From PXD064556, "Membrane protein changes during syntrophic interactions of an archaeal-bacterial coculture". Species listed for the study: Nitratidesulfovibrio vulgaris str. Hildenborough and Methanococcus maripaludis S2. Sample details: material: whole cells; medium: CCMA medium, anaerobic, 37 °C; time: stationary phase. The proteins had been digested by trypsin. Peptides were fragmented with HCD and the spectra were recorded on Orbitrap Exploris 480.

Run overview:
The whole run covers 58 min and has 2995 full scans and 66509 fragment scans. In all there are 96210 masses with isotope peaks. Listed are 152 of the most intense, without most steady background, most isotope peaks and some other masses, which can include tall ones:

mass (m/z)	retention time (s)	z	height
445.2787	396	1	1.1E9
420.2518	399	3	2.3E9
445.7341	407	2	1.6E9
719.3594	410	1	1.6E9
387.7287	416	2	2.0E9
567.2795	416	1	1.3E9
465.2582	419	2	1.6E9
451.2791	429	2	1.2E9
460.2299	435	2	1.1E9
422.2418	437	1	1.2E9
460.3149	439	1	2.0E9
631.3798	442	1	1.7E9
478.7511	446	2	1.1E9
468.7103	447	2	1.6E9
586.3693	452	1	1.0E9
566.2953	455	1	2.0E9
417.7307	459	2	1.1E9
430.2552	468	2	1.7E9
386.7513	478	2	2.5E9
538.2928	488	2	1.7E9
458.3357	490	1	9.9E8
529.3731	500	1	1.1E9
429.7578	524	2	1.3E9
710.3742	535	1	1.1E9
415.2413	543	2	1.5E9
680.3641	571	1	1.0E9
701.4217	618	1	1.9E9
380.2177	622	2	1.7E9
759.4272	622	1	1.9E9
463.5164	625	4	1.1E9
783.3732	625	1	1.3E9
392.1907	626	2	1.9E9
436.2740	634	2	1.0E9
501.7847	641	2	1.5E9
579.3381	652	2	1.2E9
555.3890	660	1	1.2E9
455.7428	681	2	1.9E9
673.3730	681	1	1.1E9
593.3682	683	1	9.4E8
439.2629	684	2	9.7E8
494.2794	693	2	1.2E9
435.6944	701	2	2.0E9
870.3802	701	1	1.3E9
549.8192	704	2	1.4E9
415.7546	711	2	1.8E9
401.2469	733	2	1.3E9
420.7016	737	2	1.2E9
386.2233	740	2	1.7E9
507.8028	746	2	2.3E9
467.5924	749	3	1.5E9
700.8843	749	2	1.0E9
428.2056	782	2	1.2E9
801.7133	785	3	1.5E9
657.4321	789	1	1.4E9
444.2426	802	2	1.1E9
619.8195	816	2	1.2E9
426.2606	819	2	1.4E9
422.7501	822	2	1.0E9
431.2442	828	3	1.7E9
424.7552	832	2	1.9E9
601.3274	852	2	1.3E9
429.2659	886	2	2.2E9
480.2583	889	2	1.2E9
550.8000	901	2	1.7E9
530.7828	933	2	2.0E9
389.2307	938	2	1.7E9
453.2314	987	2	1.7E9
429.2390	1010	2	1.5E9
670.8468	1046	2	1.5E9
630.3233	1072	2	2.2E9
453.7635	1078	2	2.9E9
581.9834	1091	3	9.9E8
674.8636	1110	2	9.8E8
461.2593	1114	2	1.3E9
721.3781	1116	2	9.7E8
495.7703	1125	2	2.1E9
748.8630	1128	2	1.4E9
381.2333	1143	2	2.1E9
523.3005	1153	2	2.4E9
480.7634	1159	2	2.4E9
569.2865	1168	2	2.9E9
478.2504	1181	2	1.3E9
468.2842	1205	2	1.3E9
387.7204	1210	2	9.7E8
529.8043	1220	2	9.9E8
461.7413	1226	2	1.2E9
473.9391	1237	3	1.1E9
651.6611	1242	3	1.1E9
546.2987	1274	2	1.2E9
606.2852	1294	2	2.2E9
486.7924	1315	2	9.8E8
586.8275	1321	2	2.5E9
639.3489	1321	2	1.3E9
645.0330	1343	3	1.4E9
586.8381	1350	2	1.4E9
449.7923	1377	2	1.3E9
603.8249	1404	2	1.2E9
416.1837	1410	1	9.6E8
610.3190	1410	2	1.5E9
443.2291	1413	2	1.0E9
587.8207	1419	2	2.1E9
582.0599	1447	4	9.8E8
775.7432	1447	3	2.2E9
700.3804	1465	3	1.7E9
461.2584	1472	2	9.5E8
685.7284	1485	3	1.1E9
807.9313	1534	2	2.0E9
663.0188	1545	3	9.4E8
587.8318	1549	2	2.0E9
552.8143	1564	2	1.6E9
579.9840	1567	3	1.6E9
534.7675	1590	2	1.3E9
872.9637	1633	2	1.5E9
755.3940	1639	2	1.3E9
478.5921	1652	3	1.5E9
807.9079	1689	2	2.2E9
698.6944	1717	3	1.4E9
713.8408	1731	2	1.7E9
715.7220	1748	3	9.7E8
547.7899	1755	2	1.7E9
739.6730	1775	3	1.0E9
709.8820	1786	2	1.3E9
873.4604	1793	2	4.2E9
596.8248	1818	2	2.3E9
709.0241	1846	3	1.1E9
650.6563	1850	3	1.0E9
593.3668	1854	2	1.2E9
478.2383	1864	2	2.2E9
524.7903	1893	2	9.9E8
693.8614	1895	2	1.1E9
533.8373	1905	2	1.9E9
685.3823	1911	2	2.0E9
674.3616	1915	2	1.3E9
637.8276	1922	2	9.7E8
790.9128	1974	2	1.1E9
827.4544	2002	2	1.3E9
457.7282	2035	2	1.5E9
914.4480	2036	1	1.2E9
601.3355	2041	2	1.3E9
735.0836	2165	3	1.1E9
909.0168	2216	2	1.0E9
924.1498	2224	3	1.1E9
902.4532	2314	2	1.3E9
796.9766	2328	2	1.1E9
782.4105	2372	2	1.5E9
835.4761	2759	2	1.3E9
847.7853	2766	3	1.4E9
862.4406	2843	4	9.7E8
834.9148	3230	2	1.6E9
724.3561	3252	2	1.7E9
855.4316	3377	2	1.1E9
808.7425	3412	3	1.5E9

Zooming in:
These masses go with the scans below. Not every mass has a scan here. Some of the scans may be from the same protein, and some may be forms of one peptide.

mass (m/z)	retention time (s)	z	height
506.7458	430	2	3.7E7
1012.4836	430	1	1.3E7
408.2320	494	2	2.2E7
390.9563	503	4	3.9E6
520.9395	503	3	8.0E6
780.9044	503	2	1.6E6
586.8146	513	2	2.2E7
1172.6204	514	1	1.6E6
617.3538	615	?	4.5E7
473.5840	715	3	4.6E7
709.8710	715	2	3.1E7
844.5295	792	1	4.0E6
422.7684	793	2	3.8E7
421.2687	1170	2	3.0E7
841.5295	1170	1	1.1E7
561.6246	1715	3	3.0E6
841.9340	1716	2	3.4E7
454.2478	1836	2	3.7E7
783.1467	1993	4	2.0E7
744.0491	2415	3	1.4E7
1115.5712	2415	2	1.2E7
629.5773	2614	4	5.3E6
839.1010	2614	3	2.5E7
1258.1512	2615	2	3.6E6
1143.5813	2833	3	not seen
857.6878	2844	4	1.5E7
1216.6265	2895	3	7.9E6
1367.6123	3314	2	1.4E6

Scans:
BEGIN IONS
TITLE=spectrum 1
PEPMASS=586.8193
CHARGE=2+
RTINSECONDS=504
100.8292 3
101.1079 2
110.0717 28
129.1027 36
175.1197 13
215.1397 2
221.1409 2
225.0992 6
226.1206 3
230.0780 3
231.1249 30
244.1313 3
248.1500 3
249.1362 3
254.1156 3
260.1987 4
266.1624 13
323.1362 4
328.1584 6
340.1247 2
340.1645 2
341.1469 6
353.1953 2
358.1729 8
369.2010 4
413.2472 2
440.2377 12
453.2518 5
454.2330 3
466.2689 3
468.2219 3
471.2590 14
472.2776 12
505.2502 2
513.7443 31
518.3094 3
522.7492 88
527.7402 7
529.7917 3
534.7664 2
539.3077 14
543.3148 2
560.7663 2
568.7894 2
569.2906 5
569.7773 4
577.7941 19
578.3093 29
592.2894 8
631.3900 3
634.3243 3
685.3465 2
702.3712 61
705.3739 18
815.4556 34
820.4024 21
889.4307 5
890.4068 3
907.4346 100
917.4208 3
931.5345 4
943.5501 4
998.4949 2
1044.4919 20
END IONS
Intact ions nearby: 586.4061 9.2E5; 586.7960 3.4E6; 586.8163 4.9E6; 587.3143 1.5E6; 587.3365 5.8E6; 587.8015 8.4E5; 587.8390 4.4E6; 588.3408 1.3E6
Putative IDs:
1. NDKIYVAGHR (confidence 99%)
Protein: GDP-L-fucose synthase (wcaG, Q72FX3, Nitratidesulfovibrio vulgaris)
Annotation:
175.12 y1+
369.20 y3+
440.24 y4+
539.31 y5+
702.37 y6+
815.46 y7+
943.55 y8+
472.28 y8++
529.79 y9++
230.08 b2+
358.17 b3+
471.26 b4+
634.32 b5+
685.35 y6-NH3+
340.16 b3-H2O+
341.15 b3-NH3+
453.25 b4-H2O+
454.23 b4-NH3+
101.11 immonium K
110.07 immonium H
Probable co-eluting peptide: KHSDLSQMAR, 2+, precursor 586.80. Ions: b2+ 266.16, b3+ 353.20, b4+ 468.22, y5+ 592.29, y6+ 705.37, y7+ 820.40, y8+ 907.43, y9+ 1044.49

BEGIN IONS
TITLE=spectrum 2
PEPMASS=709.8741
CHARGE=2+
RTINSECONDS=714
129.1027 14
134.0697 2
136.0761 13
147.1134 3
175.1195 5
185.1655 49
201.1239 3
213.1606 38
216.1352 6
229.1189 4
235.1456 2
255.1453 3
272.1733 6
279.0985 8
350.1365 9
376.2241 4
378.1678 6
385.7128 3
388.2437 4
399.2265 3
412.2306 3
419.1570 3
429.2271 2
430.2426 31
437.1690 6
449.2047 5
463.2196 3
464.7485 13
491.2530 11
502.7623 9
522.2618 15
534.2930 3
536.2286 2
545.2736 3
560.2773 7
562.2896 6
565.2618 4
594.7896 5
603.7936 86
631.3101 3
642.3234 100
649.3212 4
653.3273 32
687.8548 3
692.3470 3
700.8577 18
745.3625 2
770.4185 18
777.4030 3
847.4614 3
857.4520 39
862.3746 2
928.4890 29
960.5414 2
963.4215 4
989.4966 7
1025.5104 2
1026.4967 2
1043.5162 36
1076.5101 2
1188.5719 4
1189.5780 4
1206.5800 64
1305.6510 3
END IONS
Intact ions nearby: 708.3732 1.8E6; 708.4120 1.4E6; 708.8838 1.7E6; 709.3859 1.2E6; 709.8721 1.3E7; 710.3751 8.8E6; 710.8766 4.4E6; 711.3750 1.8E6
Putative IDs:
1. IVYDASKPDGTPR (confidence 99%)
Protein: GDP-L-fucose synthase (wcaG, Q72FX3, Nitratidesulfovibrio vulgaris)
Annotation:
175.12 y1+
272.17 y2+
430.24 y4+
545.27 y5+
642.32 y6+
770.42 y7+
385.71 y7++
857.45 y8+
429.23 y8++
928.49 y9+
464.75 y9++
1043.52 y10+
522.26 y10++
1206.58 y11+
603.79 y11++
1305.65 y12+
653.33 y12++
213.16 b2+
376.22 b3+
491.25 b4+
562.29 b5+
649.32 b6+
989.50 b9+
255.15 y2-NH3+
412.23 y4-H2O+
1025.51 y10-H2O+
1026.50 y10-NH3+
1188.57 y11-H2O+
594.79 y11-H2O++
631.31 b6-H2O+
185.17 a2+
534.29 a5+
216.14 internal SK
279.10 internal YD
350.14 internal YDA
378.17 internal VYD
437.17 internal YDAS
449.20 internal VYDA
136.08 immonium Y
1189.58 y11-H2O+ isotope

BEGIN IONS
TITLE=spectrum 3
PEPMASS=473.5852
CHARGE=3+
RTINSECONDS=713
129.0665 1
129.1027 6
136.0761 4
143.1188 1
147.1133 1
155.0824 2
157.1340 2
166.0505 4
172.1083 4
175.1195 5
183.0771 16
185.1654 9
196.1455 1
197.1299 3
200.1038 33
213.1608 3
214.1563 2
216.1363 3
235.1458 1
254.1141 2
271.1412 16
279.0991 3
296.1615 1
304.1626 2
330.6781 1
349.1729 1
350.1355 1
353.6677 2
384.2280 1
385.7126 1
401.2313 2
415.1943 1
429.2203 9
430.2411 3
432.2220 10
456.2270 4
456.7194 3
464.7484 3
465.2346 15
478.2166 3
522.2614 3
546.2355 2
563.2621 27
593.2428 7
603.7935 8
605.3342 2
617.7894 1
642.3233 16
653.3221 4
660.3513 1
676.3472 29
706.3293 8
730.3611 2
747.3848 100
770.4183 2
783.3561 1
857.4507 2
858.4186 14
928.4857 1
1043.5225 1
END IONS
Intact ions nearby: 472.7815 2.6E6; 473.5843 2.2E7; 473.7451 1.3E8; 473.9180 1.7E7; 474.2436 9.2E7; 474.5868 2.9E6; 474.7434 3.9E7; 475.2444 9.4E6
Same neutral mass as scan 2, at another charge and at about the same time. Shared peaks include scan 2's y7++, y8+, y9+, y9++, y10+, y10++, y11++ and y12++.
Putative IDs:
1. IVYDASKPDGTPR (confidence 99%)
Protein: GDP-L-fucose synthase (wcaG, Q72FX3, Nitratidesulfovibrio vulgaris)
Annotation:
175.12 y1+
430.24 y4+
642.32 y6+
770.42 y7+
385.71 y7++
857.45 y8+
928.49 y9+
464.75 y9++
1043.52 y10+
522.26 y10++
603.79 y11++
653.32 y12++
213.16 b2+
185.17 a2+
136.08 immonium Y
Probable co-eluting peptide: AQALMQER, 2+, precursor 473.74. Ions: b2+ 200.10, b3+ 271.14, y2+ 304.16, b4+ 384.23, y3+ 432.22, y4+ 563.26, y5+ 676.35, y6+ 747.38

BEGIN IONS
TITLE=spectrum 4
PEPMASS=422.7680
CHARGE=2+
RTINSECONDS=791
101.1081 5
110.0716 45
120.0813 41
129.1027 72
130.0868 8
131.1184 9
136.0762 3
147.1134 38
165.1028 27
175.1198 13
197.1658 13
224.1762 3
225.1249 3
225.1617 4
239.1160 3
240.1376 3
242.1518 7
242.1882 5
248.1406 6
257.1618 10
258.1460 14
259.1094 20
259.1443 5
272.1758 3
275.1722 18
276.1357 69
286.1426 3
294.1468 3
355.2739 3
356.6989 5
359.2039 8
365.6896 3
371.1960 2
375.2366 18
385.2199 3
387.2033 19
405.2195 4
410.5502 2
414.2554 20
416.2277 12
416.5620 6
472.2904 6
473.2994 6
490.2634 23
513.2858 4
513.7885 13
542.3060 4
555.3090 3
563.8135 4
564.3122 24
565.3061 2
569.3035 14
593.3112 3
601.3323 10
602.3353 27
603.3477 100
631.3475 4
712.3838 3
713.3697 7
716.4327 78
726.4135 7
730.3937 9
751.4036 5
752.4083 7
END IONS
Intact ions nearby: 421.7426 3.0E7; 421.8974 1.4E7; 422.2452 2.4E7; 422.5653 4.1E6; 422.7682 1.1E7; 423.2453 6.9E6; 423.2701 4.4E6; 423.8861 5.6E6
Putative IDs:
1. KLLDVTR (confidence 90%)
Protein: GDP-L-fucose synthase (wcaG, Q72FX3, Nitratidesulfovibrio vulgaris)
Annotation:
175.12 y1+
375.24 y3+
490.26 y4+
603.35 y5+
716.43 y6+
242.19 b2+
355.27 b3+
259.14 y2-NH3+
224.18 b2-H2O+
225.16 b2-NH3+
101.11 a1+
414.26 p-NH3++
Probable co-eluting peptide: LQELPSR, 2+, precursor 421.75. Ions: b2+ 242.15, y3+ 359.20, b3+ 371.20, y4+ 472.29, y5+ 601.33

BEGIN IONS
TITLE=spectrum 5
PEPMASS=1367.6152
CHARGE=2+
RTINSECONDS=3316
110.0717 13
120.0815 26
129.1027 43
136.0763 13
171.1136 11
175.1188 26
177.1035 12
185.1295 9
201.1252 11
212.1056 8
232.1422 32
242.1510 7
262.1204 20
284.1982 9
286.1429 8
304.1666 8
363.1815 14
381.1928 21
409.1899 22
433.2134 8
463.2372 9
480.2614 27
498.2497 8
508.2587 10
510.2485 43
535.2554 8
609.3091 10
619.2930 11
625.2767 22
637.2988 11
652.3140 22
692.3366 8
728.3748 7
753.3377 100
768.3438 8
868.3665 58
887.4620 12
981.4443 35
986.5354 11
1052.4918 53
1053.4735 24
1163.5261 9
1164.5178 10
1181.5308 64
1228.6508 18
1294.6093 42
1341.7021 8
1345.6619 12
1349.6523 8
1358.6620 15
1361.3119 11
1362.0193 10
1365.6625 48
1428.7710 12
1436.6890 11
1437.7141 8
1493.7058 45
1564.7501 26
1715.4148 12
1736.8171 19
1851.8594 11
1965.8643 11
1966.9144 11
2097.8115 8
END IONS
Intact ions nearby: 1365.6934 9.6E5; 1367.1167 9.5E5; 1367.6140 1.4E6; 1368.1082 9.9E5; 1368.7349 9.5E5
Putative IDs: no confident match

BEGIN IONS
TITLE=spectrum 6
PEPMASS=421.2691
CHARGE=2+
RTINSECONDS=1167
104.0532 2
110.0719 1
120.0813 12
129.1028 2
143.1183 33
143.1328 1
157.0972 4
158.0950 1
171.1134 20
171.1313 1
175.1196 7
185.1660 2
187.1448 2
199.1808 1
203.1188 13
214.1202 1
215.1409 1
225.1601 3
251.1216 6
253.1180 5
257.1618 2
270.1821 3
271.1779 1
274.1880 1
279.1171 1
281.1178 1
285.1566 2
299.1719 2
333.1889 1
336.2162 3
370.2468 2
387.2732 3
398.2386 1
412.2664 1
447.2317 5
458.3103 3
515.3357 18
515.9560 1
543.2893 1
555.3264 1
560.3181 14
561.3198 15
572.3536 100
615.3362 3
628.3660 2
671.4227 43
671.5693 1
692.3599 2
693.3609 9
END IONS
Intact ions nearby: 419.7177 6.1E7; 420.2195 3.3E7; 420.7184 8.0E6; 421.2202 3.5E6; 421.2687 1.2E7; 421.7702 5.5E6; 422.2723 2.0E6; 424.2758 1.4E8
Putative IDs:
1. GLVGGAIVR (confidence 99%)
Protein: GDP-L-fucose synthase (wcaG, Q72FX3, Nitratidesulfovibrio vulgaris)
Annotation:
175.12 y1+
274.19 y2+
387.27 y3+
458.31 y4+
515.34 y5+
572.35 y6+
671.42 y7+
336.22 y7++
171.11 b2+
270.18 b3+
158.10 y1-NH3+
257.16 y2-NH3+
370.25 y3-NH3+
555.33 y6-NH3+
143.12 a2+
412.27 p-H2O++
129.10 internal VG-CO
157.10 internal VG
214.12 internal VGG
285.16 internal VGGA
299.17 internal GGAI

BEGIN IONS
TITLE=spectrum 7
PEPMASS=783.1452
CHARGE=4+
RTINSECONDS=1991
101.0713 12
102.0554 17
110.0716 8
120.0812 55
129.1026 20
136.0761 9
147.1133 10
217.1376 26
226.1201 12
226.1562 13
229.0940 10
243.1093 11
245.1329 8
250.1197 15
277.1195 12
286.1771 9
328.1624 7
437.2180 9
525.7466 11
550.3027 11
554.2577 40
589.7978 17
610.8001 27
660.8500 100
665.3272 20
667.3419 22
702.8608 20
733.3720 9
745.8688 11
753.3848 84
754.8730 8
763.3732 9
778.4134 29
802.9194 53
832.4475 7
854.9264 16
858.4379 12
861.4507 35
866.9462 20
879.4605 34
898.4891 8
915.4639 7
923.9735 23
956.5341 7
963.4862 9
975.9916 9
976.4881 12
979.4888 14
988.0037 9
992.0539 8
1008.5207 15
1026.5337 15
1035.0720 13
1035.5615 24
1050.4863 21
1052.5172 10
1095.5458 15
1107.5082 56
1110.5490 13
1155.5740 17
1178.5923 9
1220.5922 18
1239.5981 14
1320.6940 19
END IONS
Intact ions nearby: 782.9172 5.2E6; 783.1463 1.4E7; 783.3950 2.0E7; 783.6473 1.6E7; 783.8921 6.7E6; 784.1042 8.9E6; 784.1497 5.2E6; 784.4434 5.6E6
Putative IDs:
1. FAPQPMKEEHLLTGELEPTNEWYAVAK picked at isotope +1 (confidence 50%)
Protein: GDP-L-fucose synthase (wcaG, Q72FX3, Nitratidesulfovibrio vulgaris), if the peptide is right
Annotation:
147.11 y1+
1178.59 y10+
589.80 y10++
854.93 b15++
975.99 b17++
129.10 y1-H2O+
702.86 b12-NH3++
753.38 b13-NH3++
101.07 immonium Q
102.06 immonium E
110.07 immonium H
120.08 immonium F
136.08 immonium Y
976.49 b17++ isotope

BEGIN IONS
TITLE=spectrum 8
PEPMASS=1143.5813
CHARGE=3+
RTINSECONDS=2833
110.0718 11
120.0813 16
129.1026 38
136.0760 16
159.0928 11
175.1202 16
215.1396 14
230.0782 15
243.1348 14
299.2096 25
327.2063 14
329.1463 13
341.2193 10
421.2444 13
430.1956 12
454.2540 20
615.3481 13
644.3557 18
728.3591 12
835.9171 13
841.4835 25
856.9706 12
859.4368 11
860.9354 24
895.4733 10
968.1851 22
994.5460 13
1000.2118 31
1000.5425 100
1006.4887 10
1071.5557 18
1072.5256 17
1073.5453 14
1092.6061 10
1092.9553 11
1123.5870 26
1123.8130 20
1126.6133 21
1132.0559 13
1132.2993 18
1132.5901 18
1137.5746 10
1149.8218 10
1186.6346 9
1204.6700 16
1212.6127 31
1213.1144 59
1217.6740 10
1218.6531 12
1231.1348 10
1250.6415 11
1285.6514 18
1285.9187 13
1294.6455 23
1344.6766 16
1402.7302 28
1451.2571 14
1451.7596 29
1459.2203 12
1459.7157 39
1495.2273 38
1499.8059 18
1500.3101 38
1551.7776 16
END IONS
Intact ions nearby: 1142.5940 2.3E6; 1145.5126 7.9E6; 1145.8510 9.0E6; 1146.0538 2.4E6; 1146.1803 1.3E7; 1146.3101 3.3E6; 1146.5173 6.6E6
Putative IDs:
1. VGGILANDTYPADFIRDN(deam)LQMEVNVIDAAHR (confidence 65%)
2. VGGILANDTYPADFIRDNLQ(deam)MEVNVIDAAHR (confidence 15%)
3. VGGILAN(deam)DTYPADFIRDNLQMEVNVIDAAHR (confidence 5%)
Protein: GDP-L-fucose synthase (wcaG, Q72FX3, Nitratidesulfovibrio vulgaris)
Annotation for the leading candidate:
175.12 y1+
454.25 y4+
895.47 y8+
994.55 y9+
1123.59 y10+
1071.56 y18++
1213.11 y21++
1294.65 y22++
1459.72 y25++
1495.23 y26++
1551.78 y27++
327.21 b4+
1285.65 y22-H2O++
129.10 a2+
299.21 a4+
1137.57 p-H2O+++
341.22 internal GGIL
110.07 immonium H
120.08 immonium F
136.08 immonium Y

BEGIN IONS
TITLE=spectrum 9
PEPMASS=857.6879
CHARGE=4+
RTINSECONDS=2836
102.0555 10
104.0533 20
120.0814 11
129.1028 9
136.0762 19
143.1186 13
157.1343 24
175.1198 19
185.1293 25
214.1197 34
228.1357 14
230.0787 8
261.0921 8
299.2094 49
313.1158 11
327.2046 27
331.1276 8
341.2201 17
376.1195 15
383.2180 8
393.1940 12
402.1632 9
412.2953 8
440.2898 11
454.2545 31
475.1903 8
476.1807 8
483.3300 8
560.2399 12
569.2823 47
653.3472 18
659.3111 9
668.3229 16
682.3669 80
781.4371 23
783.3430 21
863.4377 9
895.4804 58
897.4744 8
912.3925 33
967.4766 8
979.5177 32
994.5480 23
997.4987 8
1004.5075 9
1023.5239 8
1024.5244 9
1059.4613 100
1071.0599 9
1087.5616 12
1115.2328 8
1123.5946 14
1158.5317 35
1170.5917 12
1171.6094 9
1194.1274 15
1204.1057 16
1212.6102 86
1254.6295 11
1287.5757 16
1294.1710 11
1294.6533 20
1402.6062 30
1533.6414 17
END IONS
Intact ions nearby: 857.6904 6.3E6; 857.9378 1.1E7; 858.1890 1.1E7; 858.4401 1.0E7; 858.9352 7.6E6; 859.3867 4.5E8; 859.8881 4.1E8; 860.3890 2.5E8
Putative IDs:
1. VGGILANDTYPADFIRDNLQMEVNVIDAAHR (confidence 99%)
Protein: GDP-L-fucose synthase (wcaG, Q72FX3, Nitratidesulfovibrio vulgaris)
Annotation:
175.12 y1+
383.22 y3+
454.25 y4+
569.28 y5+
682.37 y6+
781.44 y7+
895.48 y8+
994.55 y9+
1123.59 y10+
1254.63 y11+
1071.06 y18++
1212.61 y21++
214.12 b3+
327.20 b4+
440.29 b5+
1004.51 b10+
1023.52 b19++
1087.56 b20++
1204.11 y21-NH3++
129.10 a2+
299.21 a4+
412.30 a5+
157.13 internal LA-CO
185.13 internal LA
228.14 internal NL
230.08 internal ND
261.09 internal ME
313.12 internal NDT-H2O
331.13 internal NDT
341.22 internal GGIL
402.16 internal ANDT
102.06 immonium E
104.05 immonium M
120.08 immonium F
136.08 immonium Y

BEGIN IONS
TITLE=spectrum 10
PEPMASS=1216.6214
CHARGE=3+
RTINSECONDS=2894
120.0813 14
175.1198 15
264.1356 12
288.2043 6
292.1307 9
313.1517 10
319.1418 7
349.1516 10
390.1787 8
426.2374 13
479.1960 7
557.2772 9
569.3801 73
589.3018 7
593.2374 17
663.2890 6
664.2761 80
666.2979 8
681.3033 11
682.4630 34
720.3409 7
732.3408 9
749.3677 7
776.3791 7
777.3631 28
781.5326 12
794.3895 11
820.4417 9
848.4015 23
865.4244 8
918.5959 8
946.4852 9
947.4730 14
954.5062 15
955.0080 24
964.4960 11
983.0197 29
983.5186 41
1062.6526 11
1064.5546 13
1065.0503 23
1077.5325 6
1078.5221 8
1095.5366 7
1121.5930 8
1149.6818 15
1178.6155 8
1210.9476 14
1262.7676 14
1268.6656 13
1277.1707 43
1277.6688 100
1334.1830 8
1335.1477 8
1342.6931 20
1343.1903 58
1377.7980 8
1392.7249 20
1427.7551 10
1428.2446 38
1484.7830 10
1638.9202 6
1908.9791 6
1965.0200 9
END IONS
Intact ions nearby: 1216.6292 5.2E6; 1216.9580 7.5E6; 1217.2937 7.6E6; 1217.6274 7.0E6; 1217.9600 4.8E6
Putative IDs:
1. QYGFNAIAVMPTNLYGPGDNFDLSGSHVLPALLR (confidence 99%)
Protein: GDP-L-fucose synthase (wcaG, Q72FX3, Nitratidesulfovibrio vulgaris)
Annotation:
175.12 y1+
288.20 y2+
569.38 y5+
682.46 y6+
781.53 y7+
918.60 y8+
1062.65 y10+
1149.68 y11+
1262.77 y12+
1377.80 y13+
1638.92 y15+
954.51 y18++
1965.02 y19+
983.02 y19++
1064.55 y20++
1277.17 y24++
1342.69 y25++
1427.76 y27++
292.13 b2+
349.15 b3+
681.30 b6+
794.39 b7+
865.42 b8+
964.50 b9+
1095.54 b10+
1268.67 y24-NH3++
1334.18 y25-NH3++
479.20 b4-NH3+
593.24 b5-NH3+
663.29 b6-H2O+
664.28 b6-NH3+
776.38 b7-H2O+
777.36 b7-NH3+
848.40 b8-NH3+
946.49 b9-H2O+
947.47 b9-NH3+
1077.53 b10-H2O+
1078.52 b10-NH3+
264.14 a2+
1210.95 p-NH3+++
313.15 internal PTN
319.14 internal GFN
390.18 internal GFNA
426.24 internal PTNL
589.30 internal PTNLY
120.08 immonium F
955.01 y18++ isotope
983.52 y19++ isotope
1065.05 y20++ isotope
1277.67 y24++ isotope
1343.19 y25++ isotope

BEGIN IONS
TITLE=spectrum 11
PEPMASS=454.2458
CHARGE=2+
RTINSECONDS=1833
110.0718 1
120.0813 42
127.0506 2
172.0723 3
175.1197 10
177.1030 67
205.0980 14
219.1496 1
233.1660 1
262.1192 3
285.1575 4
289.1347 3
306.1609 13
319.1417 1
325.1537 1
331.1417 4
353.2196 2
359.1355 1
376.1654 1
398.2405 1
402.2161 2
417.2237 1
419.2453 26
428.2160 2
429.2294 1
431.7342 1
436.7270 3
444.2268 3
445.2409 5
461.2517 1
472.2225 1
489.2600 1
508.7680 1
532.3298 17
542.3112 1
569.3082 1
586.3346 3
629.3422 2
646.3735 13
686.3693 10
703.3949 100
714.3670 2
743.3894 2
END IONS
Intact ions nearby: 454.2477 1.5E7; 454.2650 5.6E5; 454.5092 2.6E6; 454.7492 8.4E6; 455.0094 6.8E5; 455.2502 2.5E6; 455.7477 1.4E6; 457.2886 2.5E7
Putative IDs:
1. GFGNLLMR (confidence 99%)
Protein: GDP-L-fucose synthase (wcaG, Q72FX3, Nitratidesulfovibrio vulgaris)
Annotation:
175.12 y1+
306.16 y2+
419.25 y3+
532.33 y4+
646.37 y5+
703.39 y6+
205.10 b2+
262.12 b3+
376.17 b4+
289.13 y2-NH3+
402.22 y3-NH3+
629.34 y5-NH3+
686.37 y6-NH3+
417.22 y7-NH3++
359.14 b4-NH3+
472.22 b5-NH3+
177.10 a2+
445.24 p-H2O++
172.07 internal GN
285.16 internal GNL
319.14 internal FGN
398.24 internal GNLL
120.08 immonium F

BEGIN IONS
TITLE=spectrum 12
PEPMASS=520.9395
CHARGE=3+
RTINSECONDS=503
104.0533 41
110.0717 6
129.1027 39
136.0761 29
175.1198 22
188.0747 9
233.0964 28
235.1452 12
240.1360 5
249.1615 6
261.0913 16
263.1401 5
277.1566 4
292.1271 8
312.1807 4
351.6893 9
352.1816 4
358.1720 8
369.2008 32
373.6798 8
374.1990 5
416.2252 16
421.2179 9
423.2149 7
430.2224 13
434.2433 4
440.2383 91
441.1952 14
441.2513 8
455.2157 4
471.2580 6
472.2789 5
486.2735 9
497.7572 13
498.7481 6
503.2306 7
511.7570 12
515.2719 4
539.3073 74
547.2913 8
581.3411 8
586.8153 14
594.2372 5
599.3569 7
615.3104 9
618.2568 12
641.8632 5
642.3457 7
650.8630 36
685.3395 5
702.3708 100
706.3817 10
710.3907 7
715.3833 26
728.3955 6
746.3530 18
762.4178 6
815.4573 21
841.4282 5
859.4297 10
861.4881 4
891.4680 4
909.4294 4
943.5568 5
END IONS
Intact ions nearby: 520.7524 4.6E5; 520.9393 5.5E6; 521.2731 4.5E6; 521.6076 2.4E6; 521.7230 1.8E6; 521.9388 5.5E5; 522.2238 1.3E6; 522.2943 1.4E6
Compared with scan 1, this peptide measures about 388.17 Da heavier. The peaks in common include that scan's y1+, y3+, y4+, y5+, y6+, y7+, y8+ and y8++. Moved by the same mass: that scan's b2+ to 618.26 (b5+ here), b3+ to 746.35 (b6+ here), b4+ to 859.43 (b7+ here).
Putative IDs:
1. MEKNDKIYVAGHR (confidence 99%)
Protein: GDP-L-fucose synthase (wcaG, Q72FX3, Nitratidesulfovibrio vulgaris)
Annotation:
175.12 y1+
312.18 y2+
369.20 y3+
440.24 y4+
539.31 y5+
702.37 y6+
351.69 y6++
815.46 y7+
943.56 y8+
472.28 y8++
586.82 y10++
650.86 y11++
434.24 y11+++
715.38 y12++
261.09 b2+
503.23 b4+
618.26 b5+
746.35 b6+
373.68 b6++
859.43 b7+
430.22 b7++
511.76 b8++
423.21 y4-NH3+
685.34 y6-NH3+
641.86 y11-H2O++
642.35 y11-NH3++
706.38 y12-H2O++
841.43 b7-H2O+
421.22 b7-H2O++
233.10 a2+
235.15 internal YV-CO
249.16 internal IY-CO
263.14 internal YV
277.16 internal IY
358.17 internal KND
471.26 internal NDKI
104.05 immonium M
110.07 immonium H
136.08 immonium Y

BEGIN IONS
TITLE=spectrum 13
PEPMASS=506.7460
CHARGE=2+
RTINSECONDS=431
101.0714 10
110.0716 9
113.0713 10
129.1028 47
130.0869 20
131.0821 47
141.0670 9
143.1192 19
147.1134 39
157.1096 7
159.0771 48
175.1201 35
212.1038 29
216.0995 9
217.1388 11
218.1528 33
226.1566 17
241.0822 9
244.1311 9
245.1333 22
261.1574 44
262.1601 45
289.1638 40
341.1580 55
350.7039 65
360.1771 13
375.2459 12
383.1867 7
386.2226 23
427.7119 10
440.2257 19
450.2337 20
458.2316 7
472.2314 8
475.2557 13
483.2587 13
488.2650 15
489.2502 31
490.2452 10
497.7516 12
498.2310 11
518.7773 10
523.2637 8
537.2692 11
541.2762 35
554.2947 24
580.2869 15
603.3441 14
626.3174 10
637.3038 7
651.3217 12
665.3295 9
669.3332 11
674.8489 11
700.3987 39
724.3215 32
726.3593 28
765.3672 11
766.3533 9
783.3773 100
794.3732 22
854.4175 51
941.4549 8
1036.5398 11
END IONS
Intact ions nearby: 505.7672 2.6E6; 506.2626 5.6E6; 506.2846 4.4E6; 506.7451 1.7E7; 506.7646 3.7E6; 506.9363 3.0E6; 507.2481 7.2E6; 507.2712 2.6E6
Putative IDs:
1. ASAGGQTVHGGA (confidence 99%)
Protein: GDP-L-fucose synthase (wcaG, Q72FX3, Nitratidesulfovibrio vulgaris)
Annotation:
341.16 y4+
440.23 y5+
541.28 y6+
669.33 y7+
726.36 y8+
783.38 y9+
854.42 y10+
427.71 y10++
941.45 y11+
159.08 b2+
523.26 y6-H2O+
651.32 y7-H2O+
765.37 y9-H2O+
766.35 y9-NH3+
383.19 y9-H2O++
141.07 b2-H2O+
212.10 b3-H2O+
131.08 a2+
498.23 p-NH3++
216.10 internal SAG
101.07 immonium Q
110.07 immonium H

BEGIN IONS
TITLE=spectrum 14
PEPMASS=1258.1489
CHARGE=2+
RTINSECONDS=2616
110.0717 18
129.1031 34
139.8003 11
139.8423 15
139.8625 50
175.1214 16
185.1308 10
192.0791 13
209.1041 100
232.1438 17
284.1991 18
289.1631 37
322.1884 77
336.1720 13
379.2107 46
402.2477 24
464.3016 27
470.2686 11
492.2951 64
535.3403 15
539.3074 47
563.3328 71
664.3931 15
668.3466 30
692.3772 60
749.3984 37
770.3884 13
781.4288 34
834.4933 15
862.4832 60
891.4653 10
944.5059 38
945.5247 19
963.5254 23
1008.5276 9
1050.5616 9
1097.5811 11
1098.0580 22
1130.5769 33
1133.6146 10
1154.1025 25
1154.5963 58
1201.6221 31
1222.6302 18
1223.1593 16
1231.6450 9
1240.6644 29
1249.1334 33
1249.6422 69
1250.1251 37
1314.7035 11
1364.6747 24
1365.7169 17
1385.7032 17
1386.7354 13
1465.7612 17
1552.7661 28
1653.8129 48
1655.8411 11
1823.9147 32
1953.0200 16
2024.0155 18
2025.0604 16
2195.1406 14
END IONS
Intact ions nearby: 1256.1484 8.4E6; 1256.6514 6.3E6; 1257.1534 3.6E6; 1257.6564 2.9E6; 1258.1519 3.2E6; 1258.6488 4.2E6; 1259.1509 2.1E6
Putative IDs:
1. AHIGLAEGITSTYAWYLEHLGGR (confidence 99%)
Protein: GDP-L-fucose synthase (wcaG, Q72FX3, Nitratidesulfovibrio vulgaris)
Annotation:
175.12 y1+
232.14 y2+
289.16 y3+
402.25 y4+
539.31 y5+
668.35 y6+
781.43 y7+
944.51 y8+
1130.58 y9+
1201.62 y10+
1364.67 y11+
1552.77 y13+
1653.81 y14+
1823.91 y16+
2024.02 y18+
1154.10 y21++
1222.63 y22++
209.10 b2+
322.19 b3+
379.21 b4+
492.30 b5+
563.33 b6+
692.38 b7+
749.40 b8+
862.48 b9+
963.53 b10+
1050.56 b11+
1385.70 b14+
945.52 b10-H2O+
1133.61 b12-H2O+
464.30 a5+
535.34 a6+
1249.13 p-H2O++
1249.64 p-NH3++
185.13 internal LA
284.20 internal IGL
110.07 immonium H
1154.60 y21++ isotope

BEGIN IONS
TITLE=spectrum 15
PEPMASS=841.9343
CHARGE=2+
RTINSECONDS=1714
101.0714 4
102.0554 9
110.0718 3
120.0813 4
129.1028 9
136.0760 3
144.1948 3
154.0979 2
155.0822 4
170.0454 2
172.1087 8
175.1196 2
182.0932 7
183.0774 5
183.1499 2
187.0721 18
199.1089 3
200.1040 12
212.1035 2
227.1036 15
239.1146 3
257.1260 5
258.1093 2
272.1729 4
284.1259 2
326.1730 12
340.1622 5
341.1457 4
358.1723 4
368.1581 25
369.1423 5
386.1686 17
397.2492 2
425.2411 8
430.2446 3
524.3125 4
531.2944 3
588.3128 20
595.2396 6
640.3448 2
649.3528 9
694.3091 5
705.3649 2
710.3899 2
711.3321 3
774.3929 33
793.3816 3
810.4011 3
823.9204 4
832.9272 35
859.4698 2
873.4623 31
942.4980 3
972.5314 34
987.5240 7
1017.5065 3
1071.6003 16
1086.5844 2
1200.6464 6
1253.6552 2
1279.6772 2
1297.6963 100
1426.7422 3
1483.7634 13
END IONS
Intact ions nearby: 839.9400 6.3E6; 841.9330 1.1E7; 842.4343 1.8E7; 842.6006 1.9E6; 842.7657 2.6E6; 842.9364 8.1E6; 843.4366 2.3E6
Putative IDs:
1. QAGEPEVVVWGTGTPR (confidence 99%)
Protein: GDP-L-fucose synthase (wcaG, Q72FX3, Nitratidesulfovibrio vulgaris)
Annotation:
175.12 y1+
272.17 y2+
430.24 y4+
531.29 y5+
588.31 y6+
774.39 y7+
873.46 y8+
972.53 y9+
1071.60 y10+
1200.65 y11+
1297.70 y12+
649.35 y12++
1426.74 y13+
1483.76 y14+
200.10 b2+
257.13 b3+
386.17 b4+
711.33 b7+
810.40 b8+
1279.68 y12-H2O+
640.34 y12-H2O++
705.36 y13-NH3++
182.09 b2-H2O+
183.08 b2-NH3+
239.11 b3-H2O+
368.16 b4-H2O+
369.14 b4-NH3+
595.24 b6-NH3+
694.31 b7-NH3+
793.38 b8-NH3+
101.07 a1+
172.11 a2+
358.17 a4+
832.93 p-H2O++
187.07 internal GE
199.11 internal TP
227.10 internal EP
258.11 internal AGE
284.13 internal GEP
326.17 internal PEV
425.24 internal PEVV
524.31 internal PEVVV
710.39 internal PEVVVW
102.06 immonium E

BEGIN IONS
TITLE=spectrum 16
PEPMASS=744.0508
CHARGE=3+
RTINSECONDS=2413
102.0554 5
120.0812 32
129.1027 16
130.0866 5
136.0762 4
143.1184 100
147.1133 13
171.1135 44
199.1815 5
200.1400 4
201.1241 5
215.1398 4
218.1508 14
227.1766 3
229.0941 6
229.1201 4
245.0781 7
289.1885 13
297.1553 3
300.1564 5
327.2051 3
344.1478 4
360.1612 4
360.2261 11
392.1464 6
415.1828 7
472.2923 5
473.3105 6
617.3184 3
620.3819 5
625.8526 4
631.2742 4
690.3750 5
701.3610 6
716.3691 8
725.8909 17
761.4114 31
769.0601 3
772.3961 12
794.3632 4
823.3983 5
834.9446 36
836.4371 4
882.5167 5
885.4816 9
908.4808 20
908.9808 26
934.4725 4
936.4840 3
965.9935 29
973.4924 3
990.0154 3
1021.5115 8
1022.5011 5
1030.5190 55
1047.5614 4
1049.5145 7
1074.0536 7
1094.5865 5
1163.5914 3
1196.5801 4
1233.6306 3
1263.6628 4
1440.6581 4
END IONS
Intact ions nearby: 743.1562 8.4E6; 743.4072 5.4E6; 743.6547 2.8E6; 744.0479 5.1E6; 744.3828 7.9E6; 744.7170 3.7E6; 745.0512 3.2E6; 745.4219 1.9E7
Putative IDs:
1. AVEDFFAAERPDYVFLAAAK (confidence 99%)
Protein: GDP-L-fucose synthase (wcaG, Q72FX3, Nitratidesulfovibrio vulgaris)
Annotation:
147.11 y1+
218.15 y2+
289.19 y3+
360.23 y4+
473.31 y5+
620.38 y6+
882.52 y8+
1094.59 y10+
625.85 y11++
690.38 y12++
725.89 y13++
761.41 y14++
834.94 y15++
908.48 y16++
965.99 y17++
1030.52 y18++
171.11 b2+
300.16 b3+
415.18 b4+
129.10 y1-H2O+
130.09 y1-NH3+
200.14 y2-H2O+
201.12 y2-NH3+
1021.51 y18-H2O++
143.12 a2+
229.12 internal VE
245.08 internal ED
327.21 internal LAAA
344.15 internal VED
392.15 internal EDF
102.06 immonium E
120.08 immonium F
136.08 immonium Y
908.98 y16++ isotope

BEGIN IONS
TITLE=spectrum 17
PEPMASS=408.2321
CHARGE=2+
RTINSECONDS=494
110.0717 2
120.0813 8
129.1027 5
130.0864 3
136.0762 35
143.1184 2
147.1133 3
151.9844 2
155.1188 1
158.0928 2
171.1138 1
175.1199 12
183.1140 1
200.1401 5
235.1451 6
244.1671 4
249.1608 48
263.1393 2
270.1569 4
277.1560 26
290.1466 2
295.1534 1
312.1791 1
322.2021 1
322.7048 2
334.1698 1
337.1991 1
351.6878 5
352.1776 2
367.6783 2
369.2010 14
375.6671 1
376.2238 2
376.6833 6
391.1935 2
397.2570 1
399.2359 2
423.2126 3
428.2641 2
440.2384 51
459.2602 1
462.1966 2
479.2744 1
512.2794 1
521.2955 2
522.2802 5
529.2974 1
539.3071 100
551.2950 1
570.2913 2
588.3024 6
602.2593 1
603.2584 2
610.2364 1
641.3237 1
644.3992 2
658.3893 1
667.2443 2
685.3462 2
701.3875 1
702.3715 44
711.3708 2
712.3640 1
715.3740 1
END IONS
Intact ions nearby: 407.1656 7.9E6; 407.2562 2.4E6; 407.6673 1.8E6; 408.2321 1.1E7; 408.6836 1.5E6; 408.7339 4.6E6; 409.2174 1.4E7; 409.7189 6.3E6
Compared with scan 1, the neutral mass is about 357.17 Da lighter. Shared peaks include scan 1's y1+, y3+, y4+, y5+ and y6+. Shifted by that mass: scan 1's b5+ to 277.16 (b2+ here).
Putative IDs:
1. IYVAGHR (confidence 99%)
Protein: GDP-L-fucose synthase (wcaG, Q72FX3, Nitratidesulfovibrio vulgaris)
Annotation:
175.12 y1+
312.18 y2+
369.20 y3+
440.24 y4+
539.31 y5+
270.16 y5++
702.37 y6+
351.69 y6++
277.16 b2+
376.22 b3+
158.09 y1-NH3+
295.15 y2-NH3+
352.18 y3-NH3+
423.21 y4-NH3+
522.28 y5-NH3+
685.35 y6-NH3+
249.16 a2+
143.12 internal VA-CO
171.11 internal VA
235.15 internal YV-CO
263.14 internal YV
110.07 immonium H
136.08 immonium Y

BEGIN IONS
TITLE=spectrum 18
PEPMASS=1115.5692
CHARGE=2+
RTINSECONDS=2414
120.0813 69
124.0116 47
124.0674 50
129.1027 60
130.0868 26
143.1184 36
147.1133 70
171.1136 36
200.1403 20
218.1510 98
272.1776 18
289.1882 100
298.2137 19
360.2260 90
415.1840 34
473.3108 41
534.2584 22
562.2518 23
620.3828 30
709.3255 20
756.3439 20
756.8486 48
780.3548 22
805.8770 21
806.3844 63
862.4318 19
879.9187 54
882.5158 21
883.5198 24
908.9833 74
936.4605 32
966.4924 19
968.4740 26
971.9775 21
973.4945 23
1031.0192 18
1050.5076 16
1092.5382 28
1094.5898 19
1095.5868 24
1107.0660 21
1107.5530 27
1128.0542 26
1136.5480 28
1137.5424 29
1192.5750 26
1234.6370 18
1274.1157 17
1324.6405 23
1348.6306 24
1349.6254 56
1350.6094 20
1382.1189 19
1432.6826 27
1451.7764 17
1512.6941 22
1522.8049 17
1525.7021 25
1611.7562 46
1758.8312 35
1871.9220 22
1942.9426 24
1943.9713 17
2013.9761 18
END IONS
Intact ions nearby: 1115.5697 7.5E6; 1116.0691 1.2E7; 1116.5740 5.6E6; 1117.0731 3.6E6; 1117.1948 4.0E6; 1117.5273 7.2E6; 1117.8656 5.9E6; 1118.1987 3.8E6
Same neutral mass as scan 16, in a different charge state and at about the same time. Shared peaks include that scan's y1+, y2+, y3+, y4+, y5+, y6+, y8+ and y10+.
Putative IDs:
1. AVEDFFAAERPDYVFLAAAK (confidence 99%)
Protein: GDP-L-fucose synthase (wcaG, Q72FX3, Nitratidesulfovibrio vulgaris)
Annotation:
147.11 y1+
218.15 y2+
289.19 y3+
360.23 y4+
473.31 y5+
620.38 y6+
882.52 y8+
1094.59 y10+
171.11 b2+
415.18 b4+
562.25 b5+
709.33 b6+
780.35 b7+
1136.55 b10+
1348.63 b12+
756.34 b13++
805.88 b14++
129.10 y1-H2O+
130.09 y1-NH3+
200.14 y2-H2O+
143.12 a2+
534.26 a5+
1107.07 p-NH3++
120.08 immonium F
883.52 y8+ isotope
1095.59 y10+ isotope
1137.54 b10+ isotope

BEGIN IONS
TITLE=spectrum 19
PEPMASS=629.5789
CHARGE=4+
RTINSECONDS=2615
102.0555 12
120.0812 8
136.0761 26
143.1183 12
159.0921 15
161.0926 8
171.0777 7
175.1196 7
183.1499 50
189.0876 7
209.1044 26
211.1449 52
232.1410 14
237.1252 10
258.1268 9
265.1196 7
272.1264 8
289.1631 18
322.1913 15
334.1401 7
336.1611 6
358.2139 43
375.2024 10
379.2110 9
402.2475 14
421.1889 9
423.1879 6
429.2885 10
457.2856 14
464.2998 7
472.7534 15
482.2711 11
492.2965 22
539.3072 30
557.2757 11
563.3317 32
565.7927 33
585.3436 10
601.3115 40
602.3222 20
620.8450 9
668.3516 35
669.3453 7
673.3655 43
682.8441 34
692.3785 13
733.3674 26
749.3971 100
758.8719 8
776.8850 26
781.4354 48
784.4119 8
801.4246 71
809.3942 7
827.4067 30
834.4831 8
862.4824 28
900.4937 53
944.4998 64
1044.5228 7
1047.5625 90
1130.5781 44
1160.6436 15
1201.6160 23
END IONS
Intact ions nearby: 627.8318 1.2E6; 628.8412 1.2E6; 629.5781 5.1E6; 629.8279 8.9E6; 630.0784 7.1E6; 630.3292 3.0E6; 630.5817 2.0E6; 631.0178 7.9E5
The same neutral mass as scan 14, in a different charge state and at about the same time. Shared peaks include that scan's y3+, y4+, y5+, y6+, y7+, y8+, y9+ and y10+.
Putative IDs:
1. AHIGLAEGITSTYAWYLEHLGGR (confidence 99%)
Protein: GDP-L-fucose synthase (wcaG, Q72FX3, Nitratidesulfovibrio vulgaris)
Annotation:
175.12 y1+
232.14 y2+
289.16 y3+
402.25 y4+
539.31 y5+
668.35 y6+
781.44 y7+
944.50 y8+
472.75 y8++
1130.58 y9+
565.79 y9++
1201.62 y10+
601.31 y10++
682.84 y11++
733.37 y12++
776.89 y13++
827.41 y14++
209.10 b2+
322.19 b3+
379.21 b4+
492.30 b5+
563.33 b6+
692.38 b7+
749.40 b8+
375.20 b8++
862.48 b9+
482.27 b10++
557.28 y9-NH3++
464.30 a5+
834.48 a9+
161.09 internal TS-CO
171.08 internal TS-H2O
189.09 internal TS
237.13 internal TY-CO
258.13 internal AW
265.12 internal TY
421.19 internal YAW
423.19 internal STYA
102.06 immonium E
136.08 immonium Y
159.09 immonium W

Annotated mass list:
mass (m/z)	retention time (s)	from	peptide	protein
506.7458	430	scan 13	ASAGGQTVHGGA	wcaG
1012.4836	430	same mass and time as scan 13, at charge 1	ASAGGQTVHGGA	wcaG
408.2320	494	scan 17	IYVAGHR	wcaG
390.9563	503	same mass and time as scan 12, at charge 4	MEKNDKIYVAGHR	wcaG
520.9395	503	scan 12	MEKNDKIYVAGHR	wcaG
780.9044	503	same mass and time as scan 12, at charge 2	MEKNDKIYVAGHR	wcaG
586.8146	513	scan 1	NDKIYVAGHR	wcaG
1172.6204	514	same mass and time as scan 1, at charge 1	NDKIYVAGHR	wcaG
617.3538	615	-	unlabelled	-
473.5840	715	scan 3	IVYDASKPDGTPR	wcaG
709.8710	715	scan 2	IVYDASKPDGTPR	wcaG
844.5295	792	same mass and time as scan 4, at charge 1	KLLDVTR	wcaG
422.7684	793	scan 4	KLLDVTR	wcaG
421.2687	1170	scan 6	GLVGGAIVR	wcaG
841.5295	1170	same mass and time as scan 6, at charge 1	GLVGGAIVR	wcaG
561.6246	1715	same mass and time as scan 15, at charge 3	QAGEPEVVVWGTGTPR	wcaG
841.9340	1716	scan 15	QAGEPEVVVWGTGTPR	wcaG
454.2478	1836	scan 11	GFGNLLMR	wcaG
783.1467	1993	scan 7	FAPQPMKEEHLLTGELEPTNEWYAVAK picked at isotope +1 (only a guess)	wcaG, if the peptide is right
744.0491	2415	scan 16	AVEDFFAAERPDYVFLAAAK	wcaG
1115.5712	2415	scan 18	AVEDFFAAERPDYVFLAAAK	wcaG
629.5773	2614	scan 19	AHIGLAEGITSTYAWYLEHLGGR	wcaG
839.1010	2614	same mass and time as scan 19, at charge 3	AHIGLAEGITSTYAWYLEHLGGR	wcaG
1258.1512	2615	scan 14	AHIGLAEGITSTYAWYLEHLGGR	wcaG
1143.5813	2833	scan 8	VGGILANDTYPADFIRDN(deam)LQMEVNVIDAAHR (uncertain)	wcaG
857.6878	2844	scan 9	VGGILANDTYPADFIRDNLQMEVNVIDAAHR	wcaG
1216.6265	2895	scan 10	QYGFNAIAVMPTNLYGPGDNFDLSGSHVLPALLR	wcaG
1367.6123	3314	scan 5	unlabelled	-

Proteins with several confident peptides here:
- Scans 1, 2, 3, 4, 6, 8, 9, 10, 11, 12, 13, 14, 15, 16, 17, 18 and 19: 13 peptides of GDP-L-fucose synthase (wcaG, Q72FX3, Nitratidesulfovibrio vulgaris). These scans cover residues 1-22, 28-35, 47-97, 154-187, 194-209, 262-281 and 289-323 of its 323 residues. Scan 7 may belong here too.